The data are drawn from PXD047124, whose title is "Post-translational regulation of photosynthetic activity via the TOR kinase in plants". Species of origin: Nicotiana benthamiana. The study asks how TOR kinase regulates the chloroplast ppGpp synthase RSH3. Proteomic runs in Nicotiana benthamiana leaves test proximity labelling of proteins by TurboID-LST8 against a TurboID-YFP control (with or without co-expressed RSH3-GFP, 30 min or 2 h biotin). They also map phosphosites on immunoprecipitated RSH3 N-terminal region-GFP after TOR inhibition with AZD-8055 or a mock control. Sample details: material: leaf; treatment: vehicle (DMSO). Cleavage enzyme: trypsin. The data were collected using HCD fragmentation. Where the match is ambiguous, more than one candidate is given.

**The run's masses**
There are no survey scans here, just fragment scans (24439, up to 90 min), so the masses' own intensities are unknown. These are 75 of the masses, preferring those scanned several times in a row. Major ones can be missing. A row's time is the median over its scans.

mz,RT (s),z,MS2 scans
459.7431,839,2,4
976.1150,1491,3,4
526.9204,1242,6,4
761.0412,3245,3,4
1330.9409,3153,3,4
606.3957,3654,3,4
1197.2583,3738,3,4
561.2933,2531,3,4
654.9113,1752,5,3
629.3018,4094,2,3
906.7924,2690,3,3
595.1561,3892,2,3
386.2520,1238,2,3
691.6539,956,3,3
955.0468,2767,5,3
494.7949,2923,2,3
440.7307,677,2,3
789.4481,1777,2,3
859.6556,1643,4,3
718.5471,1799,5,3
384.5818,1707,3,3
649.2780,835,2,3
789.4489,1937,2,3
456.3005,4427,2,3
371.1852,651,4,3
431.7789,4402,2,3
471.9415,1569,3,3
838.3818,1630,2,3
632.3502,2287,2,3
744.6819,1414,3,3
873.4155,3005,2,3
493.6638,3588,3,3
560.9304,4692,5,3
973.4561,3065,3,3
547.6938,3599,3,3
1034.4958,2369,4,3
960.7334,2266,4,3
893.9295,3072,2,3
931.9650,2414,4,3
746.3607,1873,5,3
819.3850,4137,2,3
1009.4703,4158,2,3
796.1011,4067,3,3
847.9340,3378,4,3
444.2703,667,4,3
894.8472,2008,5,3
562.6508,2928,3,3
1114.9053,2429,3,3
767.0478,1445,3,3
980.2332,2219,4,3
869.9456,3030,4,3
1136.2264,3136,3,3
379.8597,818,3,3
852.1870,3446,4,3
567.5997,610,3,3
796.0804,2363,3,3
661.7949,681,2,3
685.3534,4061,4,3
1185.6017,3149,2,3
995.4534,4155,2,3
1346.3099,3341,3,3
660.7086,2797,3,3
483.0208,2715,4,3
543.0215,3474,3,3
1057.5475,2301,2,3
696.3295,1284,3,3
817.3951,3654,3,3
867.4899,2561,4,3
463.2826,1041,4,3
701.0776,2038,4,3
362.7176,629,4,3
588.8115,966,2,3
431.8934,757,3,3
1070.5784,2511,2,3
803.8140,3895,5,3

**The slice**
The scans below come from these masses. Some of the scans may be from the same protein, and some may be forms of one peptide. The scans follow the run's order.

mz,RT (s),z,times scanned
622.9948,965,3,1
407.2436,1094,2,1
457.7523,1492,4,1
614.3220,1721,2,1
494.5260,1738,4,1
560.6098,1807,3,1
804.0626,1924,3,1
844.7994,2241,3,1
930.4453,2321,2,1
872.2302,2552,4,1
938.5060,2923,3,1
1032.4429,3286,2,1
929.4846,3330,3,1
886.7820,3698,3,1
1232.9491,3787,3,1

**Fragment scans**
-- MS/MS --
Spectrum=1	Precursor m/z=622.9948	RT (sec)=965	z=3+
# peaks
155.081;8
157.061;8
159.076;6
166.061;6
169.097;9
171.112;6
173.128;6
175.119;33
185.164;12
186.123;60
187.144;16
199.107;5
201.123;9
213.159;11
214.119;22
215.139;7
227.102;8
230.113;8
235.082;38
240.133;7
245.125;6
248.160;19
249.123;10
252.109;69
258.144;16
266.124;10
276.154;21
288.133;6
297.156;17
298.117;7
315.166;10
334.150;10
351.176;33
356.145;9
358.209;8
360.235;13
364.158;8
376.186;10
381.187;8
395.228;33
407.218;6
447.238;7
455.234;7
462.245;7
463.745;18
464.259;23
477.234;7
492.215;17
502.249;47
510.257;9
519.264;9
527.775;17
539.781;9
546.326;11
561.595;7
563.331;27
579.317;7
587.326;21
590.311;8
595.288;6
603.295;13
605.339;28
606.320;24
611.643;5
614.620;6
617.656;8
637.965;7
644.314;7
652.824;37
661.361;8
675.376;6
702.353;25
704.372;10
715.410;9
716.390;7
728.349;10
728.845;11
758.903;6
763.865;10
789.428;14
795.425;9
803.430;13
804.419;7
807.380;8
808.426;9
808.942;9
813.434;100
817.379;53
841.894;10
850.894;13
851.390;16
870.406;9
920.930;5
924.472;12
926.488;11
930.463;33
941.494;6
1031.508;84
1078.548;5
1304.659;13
What each peak is: {"276.15": "y2", "502.25": "y4", "603.30": "y5", "716.39": "y6", "813.43": "y7", "407.22": "y7^2", "941.49": "y8", "1078.55": "y9", "539.78": "y9^2", "1304.66": "y11", "652.82": "y11^2", "702.35": "y12^2", "758.90": "y13^2", "808.43": "y14^2", "252.11": "b2", "351.18": "b3", "464.26": "b4", "563.33": "b5", "789.43": "b7", "926.49": "b8", "463.75": "b8^2", "527.78": "b9^2", "258.14": "y2-H2O", "795.43": "y7-H2O", "924.47": "y8-NH3", "462.25": "y8-H2O^2", "595.29": "y10-H2O^2", "644.31": "y11-NH3^2", "235.08": "b2-NH3", "334.15": "b3-NH3", "447.24": "b4-NH3", "455.23": "b8-NH3^2", "519.26": "b9-NH3^2", "171.11": "int(TP-CO)", "185.16": "int(VL-CO)", "187.14": "int(LT-CO)", "199.11": "int(TP)", "213.16": "int(VL)", "215.14": "int(LT)", "227.10": "int(PE)", "266.12": "int(HQ)", "356.15": "int(PEE)", "364.16": "int(PEH)", "492.22": "int(PEHQ)"}
Proposed sequence: NHVLVPEHQPLTPEEK
Estimated confidence: almost certain, 99%

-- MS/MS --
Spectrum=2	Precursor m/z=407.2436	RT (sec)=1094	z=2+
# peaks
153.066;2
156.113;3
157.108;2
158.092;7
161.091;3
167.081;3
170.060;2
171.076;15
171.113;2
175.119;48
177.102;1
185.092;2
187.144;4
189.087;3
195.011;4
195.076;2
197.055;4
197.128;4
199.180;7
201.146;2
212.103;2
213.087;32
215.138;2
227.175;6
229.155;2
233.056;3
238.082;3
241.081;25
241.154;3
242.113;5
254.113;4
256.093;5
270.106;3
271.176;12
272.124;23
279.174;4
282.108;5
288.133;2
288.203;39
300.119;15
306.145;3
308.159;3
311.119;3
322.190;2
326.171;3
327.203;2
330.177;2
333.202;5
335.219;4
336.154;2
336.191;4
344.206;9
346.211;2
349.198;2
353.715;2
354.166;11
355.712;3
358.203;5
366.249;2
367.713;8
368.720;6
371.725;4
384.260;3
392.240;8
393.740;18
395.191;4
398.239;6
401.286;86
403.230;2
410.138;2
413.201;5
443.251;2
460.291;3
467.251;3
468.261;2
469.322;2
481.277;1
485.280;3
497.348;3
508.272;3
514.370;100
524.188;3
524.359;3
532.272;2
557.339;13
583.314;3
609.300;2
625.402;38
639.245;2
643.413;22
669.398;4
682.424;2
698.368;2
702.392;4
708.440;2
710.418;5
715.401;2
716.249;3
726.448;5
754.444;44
What each peak is: {"175.12": "y1", "288.20": "y2", "401.29": "y3", "514.37": "y4", "726.45": "y6", "300.12": "b3", "413.20": "b4", "157.11": "y1-H2O", "158.09": "y1-NH3", "271.18": "y2-NH3", "384.26": "y3-NH3", "497.35": "y4-NH3", "708.44": "y6-H2O", "282.11": "b3-H2O", "395.19": "b4-H2O", "508.27": "b5-H2O", "272.12": "a3", "398.24": "precursor-H2O^2", "185.09": "int(DP-CO)", "199.18": "int(IL-CO)", "213.09": "int(DP)", "227.18": "int(IL)", "326.17": "int(DPI)"}
Proposed sequence: SDPILIR
Estimated confidence: about even, 40%
Other contenders: SDPLLLR - about even, 40%
The I/L forms fit the peaks equally well.

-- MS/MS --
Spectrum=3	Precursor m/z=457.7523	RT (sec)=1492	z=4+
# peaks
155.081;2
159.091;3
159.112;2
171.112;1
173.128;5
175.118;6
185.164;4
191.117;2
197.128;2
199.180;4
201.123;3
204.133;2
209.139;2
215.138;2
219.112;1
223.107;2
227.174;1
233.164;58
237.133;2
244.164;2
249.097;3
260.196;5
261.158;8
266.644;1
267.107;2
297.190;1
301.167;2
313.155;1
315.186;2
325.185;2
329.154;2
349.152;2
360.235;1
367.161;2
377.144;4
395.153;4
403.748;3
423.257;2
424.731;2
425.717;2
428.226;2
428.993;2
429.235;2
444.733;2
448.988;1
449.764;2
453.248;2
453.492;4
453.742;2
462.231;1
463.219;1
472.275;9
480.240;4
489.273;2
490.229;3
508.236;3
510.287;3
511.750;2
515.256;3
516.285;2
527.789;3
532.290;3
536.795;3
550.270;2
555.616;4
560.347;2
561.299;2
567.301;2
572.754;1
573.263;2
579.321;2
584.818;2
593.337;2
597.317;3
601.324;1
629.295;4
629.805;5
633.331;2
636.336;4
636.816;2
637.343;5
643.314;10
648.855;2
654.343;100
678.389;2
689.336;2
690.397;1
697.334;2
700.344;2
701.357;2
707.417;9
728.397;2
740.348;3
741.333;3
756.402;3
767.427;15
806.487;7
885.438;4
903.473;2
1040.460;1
What each peak is: {"560.35": "y5", "707.42": "y6", "806.49": "y7", "403.75": "y7^2", "472.28": "y8^2", "315.19": "y8^3", "536.80": "y9^2", "593.34": "y10^2", "428.99": "y15^4", "329.15": "b3", "428.23": "b4", "515.26": "b5", "643.31": "b6", "756.40": "b7", "885.44": "b8", "511.75": "b9^2", "532.29": "b14^3", "690.40": "y6-NH3", "527.79": "y9-H2O^2", "584.82": "y10-NH3^2", "648.86": "y11-NH3^2", "313.16": "b6-H2O^2", "301.17": "a3", "453.25": "precursor-H2O^4", "453.49": "precursor-NH3^4", "453.74": "precursor-NH3^4 isotope"}
Proposed sequence: DGRVSQLEHVFIRGSK
Estimated confidence: almost certain, 99%

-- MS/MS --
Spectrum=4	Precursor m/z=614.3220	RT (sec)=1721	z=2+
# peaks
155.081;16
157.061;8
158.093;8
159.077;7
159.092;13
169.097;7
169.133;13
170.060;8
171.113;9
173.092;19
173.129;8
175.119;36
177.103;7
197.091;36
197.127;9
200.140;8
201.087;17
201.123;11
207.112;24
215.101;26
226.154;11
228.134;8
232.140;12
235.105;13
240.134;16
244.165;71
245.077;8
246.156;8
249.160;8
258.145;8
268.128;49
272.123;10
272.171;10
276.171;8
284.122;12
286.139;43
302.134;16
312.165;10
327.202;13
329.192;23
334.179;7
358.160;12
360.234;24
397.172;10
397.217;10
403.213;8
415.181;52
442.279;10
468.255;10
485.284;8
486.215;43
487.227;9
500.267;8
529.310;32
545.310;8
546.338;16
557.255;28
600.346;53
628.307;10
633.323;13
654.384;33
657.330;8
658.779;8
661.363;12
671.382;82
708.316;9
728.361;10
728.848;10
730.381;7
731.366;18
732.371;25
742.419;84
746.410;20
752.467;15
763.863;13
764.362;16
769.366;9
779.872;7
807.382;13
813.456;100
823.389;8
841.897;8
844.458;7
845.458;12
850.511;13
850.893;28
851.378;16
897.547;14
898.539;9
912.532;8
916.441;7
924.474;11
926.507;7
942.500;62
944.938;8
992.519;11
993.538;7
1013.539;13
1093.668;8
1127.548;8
What each peak is: {"175.12": "y1", "272.17": "y2", "329.19": "y3", "442.28": "y4", "529.31": "y5", "600.35": "y6", "671.38": "y7", "742.42": "y8", "813.46": "y9", "942.50": "y10", "1013.54": "y11", "215.10": "b2", "286.14": "b3", "415.18": "b4", "486.22": "b5", "557.26": "b6", "158.09": "y1-NH3", "312.17": "y3-NH3", "197.09": "b2-H2O", "268.13": "b3-H2O", "397.17": "b4-H2O", "258.15": "a3", "155.08": "int(GP)", "159.08": "int(AS)", "171.11": "int(LG)", "173.09": "int(TA)", "173.13": "int(SL-CO)", "201.09": "int(AE)", "201.12": "int(SL)", "272.12": "int(AEA)", "284.12": "int(TAE-H2O)", "302.13": "int(TAE)"}
Proposed sequence: (ac)-ATAEAAAASLGPR
Estimated confidence: almost certain, 99%

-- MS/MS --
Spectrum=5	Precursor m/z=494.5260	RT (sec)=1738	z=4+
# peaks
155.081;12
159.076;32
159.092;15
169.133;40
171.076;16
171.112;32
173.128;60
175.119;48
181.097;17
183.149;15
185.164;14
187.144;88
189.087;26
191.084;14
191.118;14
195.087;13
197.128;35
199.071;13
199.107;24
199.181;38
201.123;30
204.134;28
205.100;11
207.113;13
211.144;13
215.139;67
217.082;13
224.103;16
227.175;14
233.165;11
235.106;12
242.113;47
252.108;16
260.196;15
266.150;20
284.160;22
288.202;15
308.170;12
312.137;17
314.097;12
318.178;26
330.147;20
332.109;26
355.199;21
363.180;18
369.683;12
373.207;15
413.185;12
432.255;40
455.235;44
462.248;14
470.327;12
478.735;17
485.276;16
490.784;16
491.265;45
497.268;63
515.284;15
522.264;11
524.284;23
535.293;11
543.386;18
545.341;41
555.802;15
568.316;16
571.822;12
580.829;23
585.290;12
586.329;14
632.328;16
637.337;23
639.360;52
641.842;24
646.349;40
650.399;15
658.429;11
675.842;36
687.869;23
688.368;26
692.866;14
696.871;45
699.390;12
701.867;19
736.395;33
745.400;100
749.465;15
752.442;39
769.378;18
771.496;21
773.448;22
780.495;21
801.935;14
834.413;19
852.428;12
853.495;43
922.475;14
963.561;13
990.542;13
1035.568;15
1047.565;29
What each peak is: {"204.13": "y2", "318.18": "y3", "455.24": "y4", "568.32": "y5", "639.36": "y6", "752.44": "y7", "853.50": "y8", "990.54": "y9", "1047.57": "y10", "524.28": "y10^2", "580.83": "y11^2", "646.35": "y12^2", "696.87": "y13^2", "745.40": "y14^2", "497.27": "y14^3", "801.94": "y15^2", "159.08": "b2", "373.21": "b4", "515.28": "y10-H2O^2", "571.82": "y11-H2O^2", "637.34": "y12-H2O^2", "687.87": "y13-H2O^2", "688.37": "y13-NH3^2", "736.40": "y14-H2O^2", "242.11": "b3-H2O", "355.20": "b4-H2O", "308.17": "int(IGH)", "312.14": "int(PTM-H2O)", "330.15": "int(PTM)"}
Proposed sequence: ASTIIPTMIGHTIAIHNGK
Estimated confidence: almost certain, 99%

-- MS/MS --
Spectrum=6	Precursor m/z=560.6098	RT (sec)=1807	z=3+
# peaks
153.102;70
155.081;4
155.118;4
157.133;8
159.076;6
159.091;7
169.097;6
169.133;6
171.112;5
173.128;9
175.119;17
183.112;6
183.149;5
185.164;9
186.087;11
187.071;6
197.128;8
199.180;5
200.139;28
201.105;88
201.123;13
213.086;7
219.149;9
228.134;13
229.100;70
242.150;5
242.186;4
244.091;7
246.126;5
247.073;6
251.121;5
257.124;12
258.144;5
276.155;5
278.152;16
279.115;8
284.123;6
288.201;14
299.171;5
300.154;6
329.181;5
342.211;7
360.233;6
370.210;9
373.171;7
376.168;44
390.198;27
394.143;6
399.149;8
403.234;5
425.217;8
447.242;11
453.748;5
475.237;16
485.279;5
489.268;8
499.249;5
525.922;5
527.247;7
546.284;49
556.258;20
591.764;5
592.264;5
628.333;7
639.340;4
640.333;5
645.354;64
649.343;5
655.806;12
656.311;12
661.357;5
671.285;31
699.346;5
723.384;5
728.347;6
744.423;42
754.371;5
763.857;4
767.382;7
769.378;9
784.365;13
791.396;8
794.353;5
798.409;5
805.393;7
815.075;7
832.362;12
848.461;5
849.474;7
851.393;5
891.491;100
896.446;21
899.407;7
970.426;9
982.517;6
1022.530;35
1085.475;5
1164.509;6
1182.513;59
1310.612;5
What each peak is: {"278.15": "y2", "425.22": "y3", "556.26": "y4", "671.29": "y5", "784.37": "y6", "899.41": "y7", "970.43": "y8", "1085.48": "y9", "1182.51": "y10", "591.76": "y10^2", "1310.61": "y11", "655.81": "y11^2", "475.24": "y12^3", "769.38": "y13^2", "257.12": "b3", "370.21": "b4", "896.45": "b9", "1164.51": "y10-H2O", "342.21": "a4", "592.26": "y10^2 isotope", "656.31": "y11^2 isotope"}
Proposed sequence: AANIKPDADIDMFMK
Estimated confidence: almost certain, 99%

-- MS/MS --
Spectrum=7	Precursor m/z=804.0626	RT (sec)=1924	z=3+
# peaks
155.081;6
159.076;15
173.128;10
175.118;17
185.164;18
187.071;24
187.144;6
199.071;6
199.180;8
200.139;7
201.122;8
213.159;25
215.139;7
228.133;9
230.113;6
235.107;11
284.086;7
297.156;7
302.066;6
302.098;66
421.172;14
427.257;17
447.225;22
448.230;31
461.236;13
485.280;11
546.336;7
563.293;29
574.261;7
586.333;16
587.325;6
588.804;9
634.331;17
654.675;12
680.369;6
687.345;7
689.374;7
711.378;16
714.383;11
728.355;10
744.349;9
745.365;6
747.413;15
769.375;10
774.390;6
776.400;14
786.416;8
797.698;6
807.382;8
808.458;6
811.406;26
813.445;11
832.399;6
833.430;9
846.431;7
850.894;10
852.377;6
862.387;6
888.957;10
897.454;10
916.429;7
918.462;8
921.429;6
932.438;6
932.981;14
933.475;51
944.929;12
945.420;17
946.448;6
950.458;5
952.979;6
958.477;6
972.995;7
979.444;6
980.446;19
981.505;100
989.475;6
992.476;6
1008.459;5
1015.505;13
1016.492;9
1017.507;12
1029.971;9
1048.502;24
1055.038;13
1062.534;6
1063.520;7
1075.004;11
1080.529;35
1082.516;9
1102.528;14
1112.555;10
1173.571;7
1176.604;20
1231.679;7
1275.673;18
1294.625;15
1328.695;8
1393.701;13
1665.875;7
What each peak is: {"175.12": "y1", "563.29": "y4", "634.33": "y5", "747.41": "y6", "933.48": "y8", "1048.50": "y9", "1176.60": "y10", "588.80": "y10^2", "1275.67": "y11", "776.40": "y13^2", "1665.88": "y14", "833.43": "y14^2", "897.45": "y15^2", "932.98": "y16^2", "981.51": "y17^2", "1055.04": "y18^2", "1112.56": "y19^2", "187.07": "b2", "302.10": "b3", "448.23": "y3-H2O", "888.96": "y15-NH3^2", "973.00": "y17-NH3^2", "284.09": "b3-H2O", "159.08": "a2", "297.16": "int(PAQ)", "574.26": "int(PAQNY)", "687.35": "int(PAQNYI)"}
Proposed sequence: GEDFPAQNYIVKDGELAPQYR
Estimated confidence: almost certain, 99%

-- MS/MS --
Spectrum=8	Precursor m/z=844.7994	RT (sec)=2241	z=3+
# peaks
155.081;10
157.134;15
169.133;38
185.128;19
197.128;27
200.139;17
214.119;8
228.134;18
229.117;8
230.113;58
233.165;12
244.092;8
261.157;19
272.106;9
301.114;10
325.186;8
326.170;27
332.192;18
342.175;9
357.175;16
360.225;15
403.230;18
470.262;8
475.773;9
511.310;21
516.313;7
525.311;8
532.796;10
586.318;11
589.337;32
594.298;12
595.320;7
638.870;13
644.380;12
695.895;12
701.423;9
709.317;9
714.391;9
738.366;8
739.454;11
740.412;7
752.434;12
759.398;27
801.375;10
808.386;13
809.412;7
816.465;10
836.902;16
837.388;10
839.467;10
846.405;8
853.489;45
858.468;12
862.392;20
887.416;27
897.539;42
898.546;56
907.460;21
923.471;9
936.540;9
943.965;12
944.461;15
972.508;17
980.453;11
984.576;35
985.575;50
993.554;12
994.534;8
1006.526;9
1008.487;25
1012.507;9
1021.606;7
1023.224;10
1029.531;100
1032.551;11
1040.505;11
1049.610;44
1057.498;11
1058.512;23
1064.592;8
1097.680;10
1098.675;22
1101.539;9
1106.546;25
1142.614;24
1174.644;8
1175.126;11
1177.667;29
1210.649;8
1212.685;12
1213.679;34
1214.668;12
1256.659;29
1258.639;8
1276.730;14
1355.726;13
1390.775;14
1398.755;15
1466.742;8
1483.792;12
What each peak is: {"261.16": "y2", "332.19": "y3", "403.23": "y4", "516.31": "y5", "759.40": "y7", "858.47": "y8", "972.51": "y9", "1029.53": "y10", "1142.61": "y11", "1256.66": "y12", "1355.73": "y13", "1483.79": "y14", "1174.64": "y22^2", "185.13": "b2", "357.18": "b4", "470.26": "b5", "853.49": "b8", "475.77": "b9^2", "1049.61": "b10", "525.31": "b10^2", "1177.67": "b11", "589.34": "b11^2", "1276.73": "b12", "638.87": "b12^2", "1390.78": "b13", "695.90": "b13^2", "752.43": "b14^2", "1012.51": "y10-NH3", "157.13": "a2", "244.09": "int(AGD)", "325.19": "int(PVQ)", "342.18": "int(QVN)"}
Proposed sequence: IAGDLLRNPVQVNIGNVDQLAANK
Estimated confidence: almost certain, 99%

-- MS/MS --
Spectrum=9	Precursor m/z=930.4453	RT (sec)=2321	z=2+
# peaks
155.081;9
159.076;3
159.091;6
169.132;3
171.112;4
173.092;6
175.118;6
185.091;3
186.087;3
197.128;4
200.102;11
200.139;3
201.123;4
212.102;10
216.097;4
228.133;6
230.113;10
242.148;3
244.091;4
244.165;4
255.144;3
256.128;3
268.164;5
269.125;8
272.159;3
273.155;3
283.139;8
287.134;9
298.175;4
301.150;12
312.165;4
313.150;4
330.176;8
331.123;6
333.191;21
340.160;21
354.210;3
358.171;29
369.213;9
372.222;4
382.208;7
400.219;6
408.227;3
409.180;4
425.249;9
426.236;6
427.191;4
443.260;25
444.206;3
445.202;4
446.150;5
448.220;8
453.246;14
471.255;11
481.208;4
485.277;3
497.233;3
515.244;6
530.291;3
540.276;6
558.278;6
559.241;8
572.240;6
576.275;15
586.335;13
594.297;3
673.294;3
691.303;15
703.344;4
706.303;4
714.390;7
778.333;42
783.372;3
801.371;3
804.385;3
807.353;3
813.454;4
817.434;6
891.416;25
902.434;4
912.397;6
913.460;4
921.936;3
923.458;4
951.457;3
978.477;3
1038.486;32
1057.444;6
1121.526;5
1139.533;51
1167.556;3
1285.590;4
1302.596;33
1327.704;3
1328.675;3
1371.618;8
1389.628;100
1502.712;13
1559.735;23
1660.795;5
What each peak is: {"333.19": "y2", "448.22": "y3", "576.28": "y4", "691.30": "y5", "778.33": "y6", "891.42": "y7", "1038.49": "y8", "1139.53": "y9", "1302.60": "y10", "1389.63": "y11", "1502.71": "y12", "1559.74": "y13", "200.10": "b3", "301.15": "b4", "358.17": "b5", "471.26": "b6", "673.29": "y5-H2O", "1121.53": "y9-H2O", "1371.62": "y11-H2O", "283.14": "b4-H2O", "340.16": "b5-H2O", "453.25": "b6-H2O", "540.28": "b7-H2O", "703.34": "b8-H2O", "804.39": "b9-H2O", "951.46": "b10-H2O", "273.16": "a4", "330.18": "a5", "443.26": "a6", "921.94": "precursor-NH3^2", "155.08": "int(AT-H2O)", "159.08": "int(TG)", "171.11": "int(GI)", "173.09": "int(AT)", "201.12": "int(IS)", "212.10": "int(GAT-H2O)", "216.10": "int(DQ-CO)", "230.11": "int(GAT)", "244.09": "int(DQ)", "272.16": "int(TGI)", "287.13": "int(GATG)", "331.12": "int(SDQ)", "444.21": "int(LSDQ)", "446.15": "int(SDQD)", "159.09": "imm(W)"}
Proposed sequence: AGATGISYTFLSDQDWK
Estimated confidence: almost certain, 99%

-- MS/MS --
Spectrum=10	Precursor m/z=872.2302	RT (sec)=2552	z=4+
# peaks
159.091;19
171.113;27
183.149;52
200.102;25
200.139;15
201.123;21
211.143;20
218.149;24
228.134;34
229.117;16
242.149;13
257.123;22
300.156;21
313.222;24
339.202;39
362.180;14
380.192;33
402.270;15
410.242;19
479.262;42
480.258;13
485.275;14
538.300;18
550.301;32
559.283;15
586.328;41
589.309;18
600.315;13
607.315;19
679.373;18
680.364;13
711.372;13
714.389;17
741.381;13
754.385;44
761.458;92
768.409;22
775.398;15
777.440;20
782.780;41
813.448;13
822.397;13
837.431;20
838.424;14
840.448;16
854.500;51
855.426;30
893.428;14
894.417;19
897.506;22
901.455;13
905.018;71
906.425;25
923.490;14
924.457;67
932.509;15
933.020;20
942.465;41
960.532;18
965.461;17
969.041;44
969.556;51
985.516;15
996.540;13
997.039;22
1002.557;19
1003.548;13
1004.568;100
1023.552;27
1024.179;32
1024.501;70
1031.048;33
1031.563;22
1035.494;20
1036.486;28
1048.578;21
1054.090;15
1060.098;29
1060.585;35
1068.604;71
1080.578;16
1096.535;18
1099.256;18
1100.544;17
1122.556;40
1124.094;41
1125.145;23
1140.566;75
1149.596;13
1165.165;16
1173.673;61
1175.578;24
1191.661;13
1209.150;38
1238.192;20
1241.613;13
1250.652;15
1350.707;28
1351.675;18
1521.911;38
What each peak is: {"218.15": "y2", "402.27": "y4", "1521.91": "y14", "761.46": "y14^2", "854.50": "y15^2", "905.02": "y16^2", "969.04": "y17^2", "1004.57": "y18^2", "1068.60": "y19^2", "1125.15": "y20^2", "1173.67": "y21^2", "782.78": "y21^3", "960.53": "y26^3", "380.19": "b3", "479.26": "b4", "550.30": "b5", "607.32": "b6", "754.39": "b7", "855.43": "b8", "942.47": "b9", "1140.57": "b11", "1350.71": "b13", "775.40": "b15^2", "200.14": "y2-H2O", "201.12": "y2-NH3", "313.22": "y3-H2O", "1060.10": "y19-NH3^2", "1165.17": "y21-NH3^2", "362.18": "b3-H2O", "589.31": "b6-H2O", "837.43": "b8-H2O", "924.46": "b9-H2O", "1122.56": "b11-H2O", "171.11": "int(VA)", "183.15": "int(PI-CO)", "200.10": "int(QA)", "211.14": "int(PI)", "228.13": "int(VAG)", "229.12": "int(DI)", "242.15": "int(IQ)", "339.20": "int(PIQ)", "410.24": "int(PIQA)", "538.30": "int(PIQAQ)", "159.09": "imm(W)"}
Proposed sequence: EIHVAGFTSPTPIQAQTWPIALQNRDIVAIAK
Estimated confidence: almost certain, 99%

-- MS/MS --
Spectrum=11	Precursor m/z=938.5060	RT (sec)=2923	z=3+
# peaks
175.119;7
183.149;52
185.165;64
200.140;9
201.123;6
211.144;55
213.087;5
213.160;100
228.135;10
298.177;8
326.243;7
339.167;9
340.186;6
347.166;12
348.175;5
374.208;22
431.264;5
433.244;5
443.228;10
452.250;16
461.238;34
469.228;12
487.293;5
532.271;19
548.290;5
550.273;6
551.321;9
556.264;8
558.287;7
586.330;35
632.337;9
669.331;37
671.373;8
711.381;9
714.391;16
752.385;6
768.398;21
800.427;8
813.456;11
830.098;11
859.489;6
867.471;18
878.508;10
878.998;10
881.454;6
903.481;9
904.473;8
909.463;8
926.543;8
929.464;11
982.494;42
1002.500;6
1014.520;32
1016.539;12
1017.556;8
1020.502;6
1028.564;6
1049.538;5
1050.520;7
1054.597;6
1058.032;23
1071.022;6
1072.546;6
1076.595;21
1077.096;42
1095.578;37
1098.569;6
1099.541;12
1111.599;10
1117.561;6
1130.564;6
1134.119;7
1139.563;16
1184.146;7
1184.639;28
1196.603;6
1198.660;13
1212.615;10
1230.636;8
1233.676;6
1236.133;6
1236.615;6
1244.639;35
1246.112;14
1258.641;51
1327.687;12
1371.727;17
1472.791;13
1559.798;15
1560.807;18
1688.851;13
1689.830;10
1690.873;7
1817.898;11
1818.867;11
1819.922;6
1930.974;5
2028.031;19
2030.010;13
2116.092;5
What each peak is: {"461.24": "y4", "532.27": "y5", "669.33": "y6", "768.40": "y7", "867.47": "y8", "982.49": "y9", "1095.58": "y10", "548.29": "y10^2", "1258.64": "y11", "1371.73": "y12", "1472.79": "y13", "1559.80": "y14", "1688.85": "y15", "1817.90": "y16", "1930.97": "y17", "2028.03": "y18", "1014.52": "y18^2", "1058.03": "y19^2", "1139.56": "y20^2", "1244.64": "y22^2", "213.16": "b2", "326.24": "b3", "443.23": "y4-H2O", "1130.56": "y20-H2O^2", "1236.13": "y22-NH3^2", "185.17": "a2", "183.15": "int(IP-CO)", "211.14": "int(IP)", "298.18": "int(SPI)", "340.19": "int(PIE)", "374.21": "int(PLY)", "469.23": "int(PIEE)", "487.29": "int(IPLY)", "556.26": "int(PIEES)", "558.29": "int(PLYSP)", "671.37": "int(PLYSPI)", "1560.81": "y14 isotope"}
Proposed sequence: LVIPLYSPIEESTLYIDVVHANAEK
Estimated confidence: almost certain, 99%

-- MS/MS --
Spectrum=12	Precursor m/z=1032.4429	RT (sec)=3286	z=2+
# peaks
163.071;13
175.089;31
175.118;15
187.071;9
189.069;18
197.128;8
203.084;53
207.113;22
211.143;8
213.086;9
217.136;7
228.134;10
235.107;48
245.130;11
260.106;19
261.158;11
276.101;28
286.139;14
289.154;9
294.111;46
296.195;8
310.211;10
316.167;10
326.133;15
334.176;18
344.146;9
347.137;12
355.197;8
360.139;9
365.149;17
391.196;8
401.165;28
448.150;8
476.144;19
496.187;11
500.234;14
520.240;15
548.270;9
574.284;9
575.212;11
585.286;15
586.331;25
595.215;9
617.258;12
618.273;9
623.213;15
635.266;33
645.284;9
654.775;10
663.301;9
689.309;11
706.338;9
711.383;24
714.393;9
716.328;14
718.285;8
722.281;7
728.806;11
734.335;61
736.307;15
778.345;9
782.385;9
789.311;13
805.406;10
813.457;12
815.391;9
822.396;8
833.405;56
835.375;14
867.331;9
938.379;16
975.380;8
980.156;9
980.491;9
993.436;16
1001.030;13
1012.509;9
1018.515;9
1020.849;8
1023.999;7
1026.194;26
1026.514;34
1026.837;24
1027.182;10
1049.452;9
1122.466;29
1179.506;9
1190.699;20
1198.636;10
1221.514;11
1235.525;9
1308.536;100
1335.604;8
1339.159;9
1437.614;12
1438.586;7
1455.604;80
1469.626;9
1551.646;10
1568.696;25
What each peak is: {"163.07": "y2", "294.11": "y3", "365.15": "y4", "496.19": "y5", "235.11": "b2", "334.18": "b3", "391.20": "b4", "520.24": "b5", "635.27": "b6", "734.34": "b7", "833.41": "b8", "993.44": "b9", "1122.47": "b10", "1179.51": "b11", "1308.54": "b12", "1455.60": "b13", "1568.70": "b14", "276.10": "y3-H2O", "347.14": "y4-H2O", "316.17": "b3-H2O", "617.26": "b6-H2O", "716.33": "b7-H2O", "815.39": "b8-H2O", "207.11": "a2", "706.34": "a7", "805.41": "a8", "175.09": "int(MA-CO)", "187.07": "int(GE)", "189.07": "int(MG)", "203.08": "int(MA)", "217.14": "int(LM-CO)", "245.13": "int(LM)", "260.11": "int(VC(cam))", "261.16": "int(FL)", "286.14": "int(VGE)", "326.13": "int(EDV-H2O)", "344.15": "int(EDV)", "401.17": "int(VGED)", "476.14": "int(C(cam)EGE)"}
Proposed sequence: AYVGEDVVC(cam)EGEFLMAMGS
Estimated confidence: almost certain, 99%

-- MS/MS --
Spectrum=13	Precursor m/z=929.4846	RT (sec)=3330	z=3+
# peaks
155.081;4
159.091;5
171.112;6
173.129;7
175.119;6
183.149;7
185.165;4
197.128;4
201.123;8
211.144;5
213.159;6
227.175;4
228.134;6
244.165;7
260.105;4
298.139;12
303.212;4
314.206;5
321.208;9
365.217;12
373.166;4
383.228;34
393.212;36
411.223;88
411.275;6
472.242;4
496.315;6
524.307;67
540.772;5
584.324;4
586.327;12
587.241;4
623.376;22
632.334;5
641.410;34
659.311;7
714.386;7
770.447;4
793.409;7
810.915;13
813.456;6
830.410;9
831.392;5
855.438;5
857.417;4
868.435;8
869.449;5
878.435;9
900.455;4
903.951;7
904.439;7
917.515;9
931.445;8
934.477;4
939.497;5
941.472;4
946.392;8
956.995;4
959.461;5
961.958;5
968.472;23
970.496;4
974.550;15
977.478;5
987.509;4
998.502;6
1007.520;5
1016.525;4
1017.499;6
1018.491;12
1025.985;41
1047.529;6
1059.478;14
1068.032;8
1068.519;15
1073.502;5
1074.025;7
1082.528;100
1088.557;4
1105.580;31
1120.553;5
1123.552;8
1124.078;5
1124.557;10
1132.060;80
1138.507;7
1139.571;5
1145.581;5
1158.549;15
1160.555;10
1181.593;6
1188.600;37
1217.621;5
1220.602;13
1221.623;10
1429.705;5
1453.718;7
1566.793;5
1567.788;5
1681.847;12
What each peak is: {"303.21": "y2", "641.41": "y5", "321.21": "y5^2", "770.45": "y6", "917.52": "y7", "974.55": "y8", "1105.58": "y9", "1220.60": "y10", "810.92": "y13^2", "868.44": "y14^2", "903.95": "y15^2", "968.47": "y16^2", "1025.99": "y17^2", "1082.53": "y18^2", "1132.06": "y19^2", "1188.60": "y20^2", "298.14": "b3", "411.22": "b4", "524.31": "b5", "623.38": "b6", "1453.72": "b13", "1566.79": "b14", "1681.85": "b15", "1073.50": "b19^2", "1088.56": "y9-NH3", "959.46": "y16-H2O^2", "1074.03": "y18-NH3^2", "1123.55": "y19-NH3^2", "393.21": "b4-H2O", "383.23": "a4", "496.32": "a5", "173.13": "int(SL-CO)", "185.17": "int(LV-CO)", "201.12": "int(SL)", "213.16": "int(LV)", "227.18": "int(LL)", "314.21": "int(SLL)", "1567.79": "b14 isotope"}
Proposed sequence: (pyro)-QVSLLVLDEADRMLDMGFEPQIRK
Estimated confidence: highly likely, 90%

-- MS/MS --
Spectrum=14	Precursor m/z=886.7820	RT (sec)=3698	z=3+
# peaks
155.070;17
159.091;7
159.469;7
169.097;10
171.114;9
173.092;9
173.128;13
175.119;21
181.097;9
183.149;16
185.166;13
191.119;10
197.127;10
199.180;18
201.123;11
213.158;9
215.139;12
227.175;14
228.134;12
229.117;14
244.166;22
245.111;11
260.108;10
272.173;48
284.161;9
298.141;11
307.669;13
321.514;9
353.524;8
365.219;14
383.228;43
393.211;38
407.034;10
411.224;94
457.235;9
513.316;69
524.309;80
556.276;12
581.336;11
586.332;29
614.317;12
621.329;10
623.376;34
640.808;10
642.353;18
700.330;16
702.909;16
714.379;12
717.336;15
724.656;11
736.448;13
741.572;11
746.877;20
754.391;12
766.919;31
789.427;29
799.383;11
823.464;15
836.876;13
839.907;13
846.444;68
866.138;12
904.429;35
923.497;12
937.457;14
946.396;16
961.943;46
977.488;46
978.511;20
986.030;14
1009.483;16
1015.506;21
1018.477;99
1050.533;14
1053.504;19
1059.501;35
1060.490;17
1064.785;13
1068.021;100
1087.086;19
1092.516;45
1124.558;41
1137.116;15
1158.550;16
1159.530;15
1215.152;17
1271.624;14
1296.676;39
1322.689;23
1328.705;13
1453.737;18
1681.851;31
Relative to scan 13, this peptide measures about 128.11 Da lighter. Recurring here: scan 13's b3, b4, b5, b6, b13 and b15. Shifted by that mass, divided by the ion's charge: that scan's y6 to 642.35 (y5 here), y8 to 846.44 (y7 here), y9 to 977.49 (y8 here), y10 to 1092.52 (y9 here), y13^2 to 746.88 (y12^2 here).
What each peak is: {"175.12": "y1", "513.32": "y4", "642.35": "y5", "789.43": "y6", "846.44": "y7", "977.49": "y8", "1092.52": "y9", "746.88": "y12^2", "839.91": "y14^2", "904.43": "y15^2", "961.94": "y16^2", "1018.48": "y17^2", "1068.02": "y18^2", "1124.56": "y19^2", "298.14": "b3", "411.22": "b4", "524.31": "b5", "623.38": "b6", "1322.69": "b12", "1453.74": "b13", "1681.85": "b15", "1009.48": "y17-H2O^2", "1059.50": "y18-NH3^2", "393.21": "b4-H2O", "383.23": "a4", "173.13": "int(SL-CO)", "185.17": "int(LV-CO)", "199.18": "int(LL-CO)", "201.12": "int(SL)", "213.16": "int(LV)", "227.18": "int(LL)", "229.12": "int(LD)"}
Proposed sequence: (pyro)-QVSLLVLDEADRMLDMGFEPQIR
Estimated confidence: almost certain, 99%

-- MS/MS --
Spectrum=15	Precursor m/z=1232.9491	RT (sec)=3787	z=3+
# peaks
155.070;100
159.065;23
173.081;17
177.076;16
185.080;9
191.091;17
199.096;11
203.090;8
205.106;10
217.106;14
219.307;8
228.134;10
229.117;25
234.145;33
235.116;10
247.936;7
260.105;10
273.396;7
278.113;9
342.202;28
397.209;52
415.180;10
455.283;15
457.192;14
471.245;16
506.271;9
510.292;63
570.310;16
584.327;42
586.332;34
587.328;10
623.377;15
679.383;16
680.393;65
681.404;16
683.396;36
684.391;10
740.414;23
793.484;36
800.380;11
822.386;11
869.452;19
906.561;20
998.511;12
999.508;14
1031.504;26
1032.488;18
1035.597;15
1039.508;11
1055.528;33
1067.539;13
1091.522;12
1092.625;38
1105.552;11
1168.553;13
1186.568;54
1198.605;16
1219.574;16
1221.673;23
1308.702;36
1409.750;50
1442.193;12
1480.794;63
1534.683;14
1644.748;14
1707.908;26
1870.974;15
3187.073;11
What each peak is: {"234.15": "y2", "397.21": "y3", "510.29": "y4", "623.38": "y5", "680.39": "y6", "793.48": "y7", "906.56": "y8", "1035.60": "y9", "1092.63": "y10", "1221.67": "y11", "1308.70": "y12", "1409.75": "y13", "1480.79": "y14", "1707.91": "y16", "1870.97": "y17", "229.12": "b2", "342.20": "b3", "455.28": "b4", "584.33": "b5", "683.40": "b6", "740.41": "b7", "869.45": "b8", "998.51": "b9", "1055.53": "b10", "1186.57": "b11", "1198.61": "y22-H2O^2", "1168.55": "b11-H2O", "228.13": "int(NL)", "278.11": "int(YN)", "415.18": "int(EVGE)", "457.19": "int(PTEE)", "999.51": "b9 isotope"}
Proposed sequence: VEILEVGEEGMPTEELAYNLATSEGEILGLLYSK
Estimated confidence: almost certain, 99%

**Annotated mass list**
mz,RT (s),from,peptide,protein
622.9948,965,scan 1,NHVLVPEHQPLTPEEK,DNA-directed RNA polymerases II and IV subunit 5A-like (A0A1U7WLI4)
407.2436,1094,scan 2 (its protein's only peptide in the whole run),SDPILIR (only a guess),"Transcription factor bHLH110 (A0A1U7XWC3), if the peptide is right (rests on one peptide)"
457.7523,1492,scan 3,DGRVSQLEHVFIRGSK,Small nuclear ribonucleoprotein Sm D3 (A0A1U7VCC2)
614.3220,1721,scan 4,(ac)-ATAEAAAASLGPR,RNA helicase (A0A1U7VMW2)
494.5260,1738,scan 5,ASTIIPTMIGHTIAIHNGK,rps19
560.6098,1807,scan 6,AANIKPDADIDMFMK,NbPDR2a
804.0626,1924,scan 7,GEDFPAQNYIVKDGELAPQYR,"Formate dehydrogenase, mitochondrial (A0A1U7XGZ3)"
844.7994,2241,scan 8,IAGDLLRNPVQVNIGNVDQLAANK,RNA helicase (A0A1U7VMW2)
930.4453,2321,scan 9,AGATGISYTFLSDQDWK,RNA helicase (A0A1U7VMW2)
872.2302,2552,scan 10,EIHVAGFTSPTPIQAQTWPIALQNRDIVAIAK,RNA helicase (A0A1U7VMW2)
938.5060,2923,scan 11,LVIPLYSPIEESTLYIDVVHANAEK,WW domain-containing protein C11B10.08 (A0A1U7Y9J2)
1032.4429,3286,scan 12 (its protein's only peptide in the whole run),AYVGEDVVC(cam)EGEFLMAMGS,3-hydroxyacyl-[acyl-carrier-protein] dehydratase (A0A1U7VA73) (rests on one peptide)
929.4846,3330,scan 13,(pyro)-QVSLLVLDEADRMLDMGFEPQIRK,RNA helicase (A0A1U7VMW2)
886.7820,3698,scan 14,(pyro)-QVSLLVLDEADRMLDMGFEPQIR,RNA helicase (A0A1U7VMW2)
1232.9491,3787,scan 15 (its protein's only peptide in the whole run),VEILEVGEEGMPTEELAYNLATSEGEILGLLYSK,"Translation initiation factor IF-2, chloroplastic (A0A1U7XF93) (rests on one peptide)"

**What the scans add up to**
- Scans 4, 8, 9, 10, 13 and 14: 6 peptides of RNA helicase (LOC104217693, A0A1U7VMW2, Nicotiana sylvestris). These scans cover residues 2-14, 501-532, 633-656, 681-704 and 825-841 of its 1114 residues.